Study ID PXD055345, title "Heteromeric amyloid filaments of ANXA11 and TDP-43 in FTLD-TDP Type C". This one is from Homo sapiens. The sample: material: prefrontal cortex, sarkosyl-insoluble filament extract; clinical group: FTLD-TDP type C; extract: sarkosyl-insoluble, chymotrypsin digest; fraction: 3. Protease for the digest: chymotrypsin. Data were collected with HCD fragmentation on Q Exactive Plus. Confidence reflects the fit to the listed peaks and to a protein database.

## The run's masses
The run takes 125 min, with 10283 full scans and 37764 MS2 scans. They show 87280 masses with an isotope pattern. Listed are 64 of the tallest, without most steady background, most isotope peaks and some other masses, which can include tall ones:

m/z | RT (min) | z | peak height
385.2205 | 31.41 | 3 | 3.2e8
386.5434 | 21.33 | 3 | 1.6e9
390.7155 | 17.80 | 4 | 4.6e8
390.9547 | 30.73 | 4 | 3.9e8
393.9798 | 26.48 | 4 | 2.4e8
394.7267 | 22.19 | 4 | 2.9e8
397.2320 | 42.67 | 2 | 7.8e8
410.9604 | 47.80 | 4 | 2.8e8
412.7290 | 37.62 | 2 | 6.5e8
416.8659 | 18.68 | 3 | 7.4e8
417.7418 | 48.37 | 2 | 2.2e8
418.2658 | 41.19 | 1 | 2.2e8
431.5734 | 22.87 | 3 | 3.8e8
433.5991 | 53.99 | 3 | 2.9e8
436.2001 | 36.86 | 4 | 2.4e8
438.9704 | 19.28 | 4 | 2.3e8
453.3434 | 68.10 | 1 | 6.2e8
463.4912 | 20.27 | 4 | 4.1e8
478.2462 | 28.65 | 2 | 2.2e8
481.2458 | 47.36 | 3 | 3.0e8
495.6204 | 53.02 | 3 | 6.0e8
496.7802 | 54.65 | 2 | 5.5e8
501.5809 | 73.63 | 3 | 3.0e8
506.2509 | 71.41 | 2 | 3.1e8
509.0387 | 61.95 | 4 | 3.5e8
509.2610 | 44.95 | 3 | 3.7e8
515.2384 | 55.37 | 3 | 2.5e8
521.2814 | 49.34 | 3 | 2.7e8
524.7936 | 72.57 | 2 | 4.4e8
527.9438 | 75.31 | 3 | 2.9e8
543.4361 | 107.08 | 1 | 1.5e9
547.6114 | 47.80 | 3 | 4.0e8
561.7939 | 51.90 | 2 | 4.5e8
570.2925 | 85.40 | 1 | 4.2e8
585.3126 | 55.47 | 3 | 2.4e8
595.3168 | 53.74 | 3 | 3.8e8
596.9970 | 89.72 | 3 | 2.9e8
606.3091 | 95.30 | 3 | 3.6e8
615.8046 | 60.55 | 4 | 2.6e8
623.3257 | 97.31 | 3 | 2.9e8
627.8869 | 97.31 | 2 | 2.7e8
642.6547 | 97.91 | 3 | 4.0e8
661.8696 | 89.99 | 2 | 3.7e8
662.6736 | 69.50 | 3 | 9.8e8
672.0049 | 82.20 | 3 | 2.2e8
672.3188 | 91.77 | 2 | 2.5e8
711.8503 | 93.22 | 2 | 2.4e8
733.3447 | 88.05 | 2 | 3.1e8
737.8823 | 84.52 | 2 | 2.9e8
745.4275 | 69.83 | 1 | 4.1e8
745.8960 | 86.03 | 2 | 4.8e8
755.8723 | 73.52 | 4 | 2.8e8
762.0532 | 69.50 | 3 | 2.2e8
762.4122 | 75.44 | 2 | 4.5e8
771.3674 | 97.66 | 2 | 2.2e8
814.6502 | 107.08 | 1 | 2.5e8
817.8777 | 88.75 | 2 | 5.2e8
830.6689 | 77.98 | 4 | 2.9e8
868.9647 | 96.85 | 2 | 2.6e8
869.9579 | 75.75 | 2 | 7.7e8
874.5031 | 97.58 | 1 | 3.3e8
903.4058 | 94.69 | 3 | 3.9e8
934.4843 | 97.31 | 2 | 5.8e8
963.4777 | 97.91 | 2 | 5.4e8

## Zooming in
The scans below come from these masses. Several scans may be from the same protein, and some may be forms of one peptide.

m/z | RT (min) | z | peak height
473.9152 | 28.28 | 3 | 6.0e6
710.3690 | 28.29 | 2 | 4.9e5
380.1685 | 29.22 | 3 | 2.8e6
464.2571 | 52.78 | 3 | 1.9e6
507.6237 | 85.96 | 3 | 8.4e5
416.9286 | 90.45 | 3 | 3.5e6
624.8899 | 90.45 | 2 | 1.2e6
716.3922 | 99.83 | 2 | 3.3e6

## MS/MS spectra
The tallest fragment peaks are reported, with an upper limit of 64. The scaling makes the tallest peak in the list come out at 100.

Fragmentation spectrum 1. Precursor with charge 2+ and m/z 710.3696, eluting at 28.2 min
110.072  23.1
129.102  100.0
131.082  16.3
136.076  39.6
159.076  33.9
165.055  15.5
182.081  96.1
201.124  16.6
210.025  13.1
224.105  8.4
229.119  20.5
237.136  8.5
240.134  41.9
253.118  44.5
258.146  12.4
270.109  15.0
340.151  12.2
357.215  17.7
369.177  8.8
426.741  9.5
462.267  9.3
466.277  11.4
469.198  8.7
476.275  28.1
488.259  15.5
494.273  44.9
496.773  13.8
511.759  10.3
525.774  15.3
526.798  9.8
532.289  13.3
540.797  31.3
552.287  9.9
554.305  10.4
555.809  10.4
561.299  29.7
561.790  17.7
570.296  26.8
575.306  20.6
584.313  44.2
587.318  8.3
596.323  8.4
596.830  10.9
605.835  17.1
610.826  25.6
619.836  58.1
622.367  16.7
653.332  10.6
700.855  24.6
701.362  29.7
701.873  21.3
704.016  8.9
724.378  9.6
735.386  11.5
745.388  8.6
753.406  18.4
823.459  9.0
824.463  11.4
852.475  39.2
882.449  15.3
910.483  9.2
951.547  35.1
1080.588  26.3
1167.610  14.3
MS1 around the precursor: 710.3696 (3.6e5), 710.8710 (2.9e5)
Explained peaks:
* 182.08 = y1 +Y
* 253.12 = y2 +A
* 340.15 = y3 +S
* 469.20 = y4 +E
* 258.15 = b2 +KE
* 357.22 = b3 +V
* 494.27 = b4 +H
* 622.37 = b5 +K
* 753.41 = b6 +M
* 852.48 = b7 +V
* 426.74 = b7++
* 951.55 = b8 +V
* 476.28 = b8++
* 1080.59 = b9 +E
* 540.80 = b9++
* 1167.61 = b10 +S
* 584.31 = b10++
* 619.84 = b11++ +A
* 240.13 = b2-H2O
* 532.29 = b9-NH3++
* 575.31 = b10-H2O++
* 610.83 = b11-H2O++
* 466.28 = a4
* 701.36 = p-H2O++
* 131.08 = int(SA-CO)
* 159.08 = int(SA)
* 201.12 = int(EV-CO)
* 229.12 = int(EV)
* 237.14 = int(VH)
* 110.07 = imm H
* 136.08 = imm Y
First choice: KEVHKMVVESAY
P(correct): 0.99
Source protein: L-lactate dehydrogenase B chain (LDHB, P07195)

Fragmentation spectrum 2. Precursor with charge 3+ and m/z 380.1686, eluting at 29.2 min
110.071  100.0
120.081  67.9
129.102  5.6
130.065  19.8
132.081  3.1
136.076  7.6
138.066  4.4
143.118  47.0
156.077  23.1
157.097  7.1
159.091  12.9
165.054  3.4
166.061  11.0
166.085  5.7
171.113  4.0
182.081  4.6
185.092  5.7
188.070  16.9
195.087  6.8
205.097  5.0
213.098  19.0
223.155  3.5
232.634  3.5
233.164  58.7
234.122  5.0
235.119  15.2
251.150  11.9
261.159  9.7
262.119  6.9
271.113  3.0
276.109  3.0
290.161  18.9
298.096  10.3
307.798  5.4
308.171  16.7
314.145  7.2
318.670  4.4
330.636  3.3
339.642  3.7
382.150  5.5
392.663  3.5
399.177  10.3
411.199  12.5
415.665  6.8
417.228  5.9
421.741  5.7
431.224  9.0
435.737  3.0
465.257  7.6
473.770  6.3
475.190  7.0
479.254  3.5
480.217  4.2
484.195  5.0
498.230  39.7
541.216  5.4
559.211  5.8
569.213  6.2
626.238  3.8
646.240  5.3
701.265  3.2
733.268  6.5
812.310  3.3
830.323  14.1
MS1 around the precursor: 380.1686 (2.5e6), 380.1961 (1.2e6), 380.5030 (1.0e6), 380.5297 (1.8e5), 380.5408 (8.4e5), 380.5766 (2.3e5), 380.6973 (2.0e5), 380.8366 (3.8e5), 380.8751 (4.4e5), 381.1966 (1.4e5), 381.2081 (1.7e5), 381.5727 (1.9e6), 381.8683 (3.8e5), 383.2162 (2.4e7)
Explained peaks:
* 205.10 = y1 +W
* 262.12 = y2 +G
* 399.18 = y3 +H
* 559.21 = y4 +C[+57.0215]
* 646.24 = y5 +S
* 733.27 = y6 +S
* 830.32 = y7 +P
* 415.67 = y7++
* 484.20 = y8++ +H
* 171.11 = b2 +GI
* 308.17 = b3 +H
* 812.31 = y7-H2O
* 475.19 = y8-H2O++
* 290.16 = b3-H2O
* 143.12 = a2
* 569.21 = int(PSSC[+57.0215]H)
* 626.24 = int(PSSC[+57.0215]HG)
* 110.07 = imm H
* 159.09 = imm W
First choice: GIHPSSC[+57.0215]HGW selected as M+1
P(correct): 0.99
Source protein: L-lactate dehydrogenase B chain (LDHB, P07195)

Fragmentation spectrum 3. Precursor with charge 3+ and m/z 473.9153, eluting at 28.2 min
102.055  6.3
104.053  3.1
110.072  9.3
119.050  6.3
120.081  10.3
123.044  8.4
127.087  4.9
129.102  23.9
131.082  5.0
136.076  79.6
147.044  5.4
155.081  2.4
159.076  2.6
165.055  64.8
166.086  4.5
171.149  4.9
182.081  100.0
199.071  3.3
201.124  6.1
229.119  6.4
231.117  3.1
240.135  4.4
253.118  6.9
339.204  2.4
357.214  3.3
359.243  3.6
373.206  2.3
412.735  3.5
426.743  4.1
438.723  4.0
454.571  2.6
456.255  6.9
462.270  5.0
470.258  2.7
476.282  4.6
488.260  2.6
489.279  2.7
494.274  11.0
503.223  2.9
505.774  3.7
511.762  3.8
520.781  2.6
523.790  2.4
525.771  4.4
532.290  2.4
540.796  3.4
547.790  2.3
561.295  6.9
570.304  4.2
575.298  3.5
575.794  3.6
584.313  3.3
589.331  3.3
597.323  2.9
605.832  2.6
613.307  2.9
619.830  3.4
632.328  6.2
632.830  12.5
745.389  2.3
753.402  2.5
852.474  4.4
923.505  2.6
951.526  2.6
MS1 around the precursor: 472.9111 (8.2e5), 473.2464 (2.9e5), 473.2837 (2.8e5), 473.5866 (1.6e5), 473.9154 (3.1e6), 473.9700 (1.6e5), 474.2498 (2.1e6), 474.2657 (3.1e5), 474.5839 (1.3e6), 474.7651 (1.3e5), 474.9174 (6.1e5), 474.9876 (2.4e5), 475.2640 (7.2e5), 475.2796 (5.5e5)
Same neutral mass as scan 1, in a different charge state and at about the same time. Shared peaks include scan 1's b7++, b8, b8++, b9++, b10++, b11++, y1 and y2.
Explained peaks:
* 182.08 = y1 +Y
* 253.12 = y2 +A
* 357.21 = b3 +KEV
* 494.27 = b4 +H
* 753.40 = b6 +KM
* 852.47 = b7 +V
* 426.74 = b7++
* 951.53 = b8 +V
* 476.28 = b8++
* 540.80 = b9++ +E
* 584.31 = b10++ +S
* 619.83 = b11++ +A
* 240.14 = b2-H2O
* 339.20 = b3-H2O
* 532.29 = b9-NH3++
* 575.30 = b10-H2O++
* 575.79 = b10-NH3++
* 131.08 = int(SA-CO)
* 159.08 = int(SA)
* 201.12 = int(EV-CO)
* 229.12 = int(EV)
* 231.12 = int(MV)
* 102.06 = imm E
* 104.05 = imm M
* 110.07 = imm H
* 136.08 = imm Y
First choice: KEVHKMVVESAY
P(correct): 0.99
Source protein: L-lactate dehydrogenase B chain (LDHB, P07195)

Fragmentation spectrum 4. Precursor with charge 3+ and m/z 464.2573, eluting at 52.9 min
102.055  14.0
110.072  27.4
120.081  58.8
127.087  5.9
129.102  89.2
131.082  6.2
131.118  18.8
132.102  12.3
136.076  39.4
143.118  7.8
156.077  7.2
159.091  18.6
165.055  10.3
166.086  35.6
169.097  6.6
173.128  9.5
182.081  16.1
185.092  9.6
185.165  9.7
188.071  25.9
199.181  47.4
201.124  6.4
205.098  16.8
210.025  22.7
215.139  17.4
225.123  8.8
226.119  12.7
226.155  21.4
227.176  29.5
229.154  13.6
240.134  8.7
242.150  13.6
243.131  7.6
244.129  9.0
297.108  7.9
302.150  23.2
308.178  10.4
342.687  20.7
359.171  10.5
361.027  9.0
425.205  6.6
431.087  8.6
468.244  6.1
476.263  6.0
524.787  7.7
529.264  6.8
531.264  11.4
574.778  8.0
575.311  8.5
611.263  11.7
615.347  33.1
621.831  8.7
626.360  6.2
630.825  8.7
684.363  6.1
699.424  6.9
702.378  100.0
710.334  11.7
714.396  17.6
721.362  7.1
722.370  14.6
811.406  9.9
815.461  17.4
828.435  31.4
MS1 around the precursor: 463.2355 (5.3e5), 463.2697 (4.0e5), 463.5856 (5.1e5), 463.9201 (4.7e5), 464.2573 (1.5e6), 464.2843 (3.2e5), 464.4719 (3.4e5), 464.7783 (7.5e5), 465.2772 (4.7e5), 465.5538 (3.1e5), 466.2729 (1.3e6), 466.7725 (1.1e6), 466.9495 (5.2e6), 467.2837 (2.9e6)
Explained peaks:
* 182.08 = y1 +Y
* 297.11 = y2 +D
* 425.21 = y3 +K
* 611.26 = y5 +AD
* 710.33 = y6 +V
* 476.26 = y8++ +KI
* 524.79 = y9++ +P
* 575.31 = y10++ +T
* 242.15 = b2 +LQ
* 630.83 = y11-NH3++
* 225.12 = b2-NH3
* 136.08 = imm Y
First choice: LQTPKIVADKDY
P(correct): 0.90
Source protein: L-lactate dehydrogenase B chain (LDHB, P07195)

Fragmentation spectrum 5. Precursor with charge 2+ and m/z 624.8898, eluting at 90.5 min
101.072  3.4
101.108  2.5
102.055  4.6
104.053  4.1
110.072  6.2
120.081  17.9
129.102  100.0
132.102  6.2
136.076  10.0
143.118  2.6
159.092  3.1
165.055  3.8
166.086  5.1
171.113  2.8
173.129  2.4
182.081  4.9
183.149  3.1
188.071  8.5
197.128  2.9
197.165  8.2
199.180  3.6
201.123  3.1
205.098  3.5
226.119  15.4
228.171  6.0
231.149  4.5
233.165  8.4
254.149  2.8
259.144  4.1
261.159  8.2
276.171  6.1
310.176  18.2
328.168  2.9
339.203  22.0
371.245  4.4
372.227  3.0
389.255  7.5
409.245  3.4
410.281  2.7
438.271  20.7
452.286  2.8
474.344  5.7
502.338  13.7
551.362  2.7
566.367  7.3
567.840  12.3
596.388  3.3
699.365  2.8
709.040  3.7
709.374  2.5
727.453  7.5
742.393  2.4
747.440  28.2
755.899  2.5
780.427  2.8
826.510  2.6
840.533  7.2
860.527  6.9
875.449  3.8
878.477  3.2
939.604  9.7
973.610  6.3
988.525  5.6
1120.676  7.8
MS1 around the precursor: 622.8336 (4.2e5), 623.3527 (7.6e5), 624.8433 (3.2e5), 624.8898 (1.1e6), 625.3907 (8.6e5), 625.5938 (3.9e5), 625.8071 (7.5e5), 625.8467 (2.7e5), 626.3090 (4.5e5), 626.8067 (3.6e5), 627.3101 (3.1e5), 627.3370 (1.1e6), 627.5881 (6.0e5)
Explained peaks:
* 182.08 = y1 +Y
* 310.18 = y2 +K
* 409.25 = y3 +V
* 747.44 = y6 +PQI
* 860.53 = y7 +I
* 973.61 = y8 +I
* 1120.68 = y9 +F
* 276.17 = b2 +KF
* 389.26 = b3 +I
* 502.34 = b4 +I
* 727.45 = b6 +PQ
* 840.53 = b7 +I
* 939.60 = b8 +V
* 259.14 = b2-NH3
* 371.25 = b3-H2O
* 372.23 = b3-NH3
* 101.11 = a1
* 474.34 = a4
* 339.20 = int(IPQ)
* 438.27 = int(PQIV)
* 452.29 = int(IIPQ)
* 566.37 = int(PQIVK)
* 101.07 = imm Q
* 120.08 = imm F
* 136.08 = imm Y
First choice: KFIIPQIVKY
P(correct): 0.99
Source protein: L-lactate dehydrogenase B chain (LDHB, P07195)

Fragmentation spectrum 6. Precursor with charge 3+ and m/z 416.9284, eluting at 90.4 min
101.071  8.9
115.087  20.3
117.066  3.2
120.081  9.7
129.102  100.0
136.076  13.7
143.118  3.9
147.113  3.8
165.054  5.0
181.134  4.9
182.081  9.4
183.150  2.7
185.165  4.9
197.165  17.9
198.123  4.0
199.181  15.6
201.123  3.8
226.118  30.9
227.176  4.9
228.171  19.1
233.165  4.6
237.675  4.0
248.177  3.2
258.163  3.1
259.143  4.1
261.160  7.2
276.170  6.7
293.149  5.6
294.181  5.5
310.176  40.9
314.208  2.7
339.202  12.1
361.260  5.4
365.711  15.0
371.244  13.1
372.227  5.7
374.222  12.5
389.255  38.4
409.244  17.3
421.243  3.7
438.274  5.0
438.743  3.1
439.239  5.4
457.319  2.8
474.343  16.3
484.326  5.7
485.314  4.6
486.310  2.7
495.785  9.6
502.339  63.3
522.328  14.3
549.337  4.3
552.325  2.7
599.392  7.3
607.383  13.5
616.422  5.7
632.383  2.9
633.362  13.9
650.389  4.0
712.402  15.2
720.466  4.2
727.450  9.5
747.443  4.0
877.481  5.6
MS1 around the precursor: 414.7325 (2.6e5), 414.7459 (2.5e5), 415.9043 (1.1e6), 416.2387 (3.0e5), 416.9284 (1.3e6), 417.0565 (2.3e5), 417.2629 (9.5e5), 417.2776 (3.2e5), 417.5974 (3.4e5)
The same neutral mass as scan 5, at another charge and at about the same time. Shared peaks include scan 5's b2, b3, b4, b6, y1, y2, y3 and y6.
Explained peaks:
* 182.08 = y1 +Y
* 310.18 = y2 +K
* 409.24 = y3 +V
* 522.33 = y4 +I
* 650.39 = y5 +Q
* 747.44 = y6 +P
* 374.22 = y6++
* 276.17 = b2 +KF
* 389.26 = b3 +I
* 502.34 = b4 +I
* 599.39 = b5 +P
* 727.45 = b6 +Q
* 293.15 = y2-NH3
* 633.36 = y5-NH3
* 365.71 = y6-NH3++
* 552.33 = y9-NH3++
* 258.16 = b2-H2O
* 259.14 = b2-NH3
* 371.24 = b3-H2O
* 372.23 = b3-NH3
* 484.33 = b4-H2O
* 485.31 = b4-NH3
* 248.18 = a2
* 361.26 = a3
* 474.34 = a4
* 198.12 = int(PQ-CO)
* 199.18 = int(II-CO)
* 226.12 = int(PQ)
* 227.18 = int(II)
* 228.17 = int(VK)
* 233.17 = int(FI-CO)
* 261.16 = int(FI)
* 339.20 = int(IPQ)
* 438.27 = int(PQIV)
* 101.07 = imm Q
* 120.08 = imm F
* 136.08 = imm Y
First choice: KFIIPQIVKY
P(correct): 0.99
Source protein: L-lactate dehydrogenase B chain (LDHB, P07195)

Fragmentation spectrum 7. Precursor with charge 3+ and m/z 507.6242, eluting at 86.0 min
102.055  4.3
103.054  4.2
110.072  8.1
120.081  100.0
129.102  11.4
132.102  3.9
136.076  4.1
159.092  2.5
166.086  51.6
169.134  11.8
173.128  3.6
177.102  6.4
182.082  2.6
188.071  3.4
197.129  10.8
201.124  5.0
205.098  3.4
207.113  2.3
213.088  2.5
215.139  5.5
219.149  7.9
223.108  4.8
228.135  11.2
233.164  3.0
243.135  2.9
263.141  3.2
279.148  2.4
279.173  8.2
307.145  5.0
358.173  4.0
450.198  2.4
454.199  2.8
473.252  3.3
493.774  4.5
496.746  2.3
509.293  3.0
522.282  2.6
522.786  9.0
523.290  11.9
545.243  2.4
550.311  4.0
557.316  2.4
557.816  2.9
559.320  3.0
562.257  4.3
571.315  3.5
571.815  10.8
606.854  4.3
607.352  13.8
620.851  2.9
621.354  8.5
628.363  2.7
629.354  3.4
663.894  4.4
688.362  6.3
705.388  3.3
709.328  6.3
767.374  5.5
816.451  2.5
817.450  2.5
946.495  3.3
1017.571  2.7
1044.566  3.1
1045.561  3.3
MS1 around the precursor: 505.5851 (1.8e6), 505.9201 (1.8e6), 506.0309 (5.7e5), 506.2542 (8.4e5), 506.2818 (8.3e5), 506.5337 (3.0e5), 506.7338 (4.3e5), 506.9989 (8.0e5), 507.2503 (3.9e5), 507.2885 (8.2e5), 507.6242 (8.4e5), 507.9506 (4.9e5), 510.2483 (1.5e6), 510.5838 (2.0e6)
Explained peaks:
* 166.09 = y1 +F
* 279.17 = y2 +I
* 559.32 = b5
* 688.36 = b6 +E
* 816.45 = b7 +K
* 473.25 = b8++ +E
* 1044.57 = b9 +V
* 522.79 = b9++
* 571.32 = b10++ +P
* 620.85 = b11++ +V
* 629.35 = y11-H2O++
* 169.13 = int(VP-CO)
* 197.13 = int(VP)
* 215.14 = int(TL)
* 243.14 = int(LE)
* 102.06 = imm E
* 120.08 = imm F
* 523.29 = b9++ isotope
* 571.82 = b10++ isotope
* 621.35 = b11++ isotope
* 817.45 = b7 isotope
* 1045.56 = b9 isotope
First choice: RSTTLEKEVPVIF selected as M+2
P(correct): 0.99
Source protein: Ral GTPase-activating protein subunit beta (RALGAPB, Q86X10)

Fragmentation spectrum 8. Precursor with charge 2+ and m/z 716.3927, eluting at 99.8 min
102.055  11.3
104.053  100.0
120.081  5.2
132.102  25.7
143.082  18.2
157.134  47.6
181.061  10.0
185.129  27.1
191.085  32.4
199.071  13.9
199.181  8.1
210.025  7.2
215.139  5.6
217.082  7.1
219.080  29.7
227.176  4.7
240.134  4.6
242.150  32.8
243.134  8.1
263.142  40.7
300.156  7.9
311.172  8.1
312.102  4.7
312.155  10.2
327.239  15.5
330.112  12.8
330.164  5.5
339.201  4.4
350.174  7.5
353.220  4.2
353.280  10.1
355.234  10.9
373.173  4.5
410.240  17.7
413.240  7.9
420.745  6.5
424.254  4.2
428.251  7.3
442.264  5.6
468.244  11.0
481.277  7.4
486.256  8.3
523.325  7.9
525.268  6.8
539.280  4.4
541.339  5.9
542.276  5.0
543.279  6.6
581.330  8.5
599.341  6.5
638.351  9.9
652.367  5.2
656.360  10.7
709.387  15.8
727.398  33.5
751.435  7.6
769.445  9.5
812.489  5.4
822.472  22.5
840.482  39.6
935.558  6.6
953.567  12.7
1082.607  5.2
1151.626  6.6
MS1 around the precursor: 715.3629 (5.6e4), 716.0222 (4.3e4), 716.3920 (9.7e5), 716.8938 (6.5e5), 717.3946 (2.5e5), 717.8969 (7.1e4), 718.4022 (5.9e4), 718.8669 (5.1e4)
Explained peaks:
* 132.10 = y1 +L
* 263.14 = y2 +M
* 350.17 = y3 +S
* 185.13 = b2 +AI
* 242.15 = b3 +G
* 355.23 = b4 +L
* 442.26 = b5 +S
* 541.34 = b6 +V
* 727.40 = b8 +AD
* 840.48 = b9 +L
* 953.57 = b10 +I
* 1082.61 = b11 +E
* 424.25 = b5-H2O
* 523.33 = b6-H2O
* 709.39 = b8-H2O
* 822.47 = b9-H2O
* 935.56 = b10-H2O
* 1151.63 = b12-H2O
* 157.13 = a2
* 327.24 = a4
* 812.49 = a9
* 191.09 = int(SM-CO)
* 199.07 = int(ES-H2O)
* 199.18 = int(LI-CO)
* 215.14 = int(IE-CO)
* 217.08 = int(ES)
* 219.08 = int(SM)
* 227.18 = int(LI)
* 243.13 = int(IE)
* 300.16 = int(ADL)
* 312.16 = int(IES-H2O)
* 330.16 = int(IES)
* 373.17 = int(SVAD)
* 413.24 = int(ADLI)
* 102.06 = imm E
* 104.05 = imm M
First choice: AIGLSVADLIESML
P(correct): 0.98
Source protein: L-lactate dehydrogenase B chain (LDHB, P07195)

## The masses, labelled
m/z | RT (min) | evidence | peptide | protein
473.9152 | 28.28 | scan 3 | KEVHKMVVESAY | LDHB
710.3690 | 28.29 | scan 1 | KEVHKMVVESAY | LDHB
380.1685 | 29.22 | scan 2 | GIHPSSC[+57.0215]HGW selected as M+1 | LDHB
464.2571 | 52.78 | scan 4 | LQTPKIVADKDY | LDHB
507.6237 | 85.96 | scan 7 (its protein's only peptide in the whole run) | RSTTLEKEVPVIF selected as M+2 | RALGAPB (rests on one peptide)
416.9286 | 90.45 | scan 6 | KFIIPQIVKY | LDHB
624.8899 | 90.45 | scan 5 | KFIIPQIVKY | LDHB
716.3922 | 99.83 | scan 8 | AIGLSVADLIESML | LDHB

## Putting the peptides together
- Scans 1, 2, 3, 4, 5, 6 and 8: 5 peptides of L-lactate dehydrogenase B chain (LDHB, P07195). These scans cover residues 73-84, 119-128, 180-189, 229-240 and 252-265 of its 334 residues.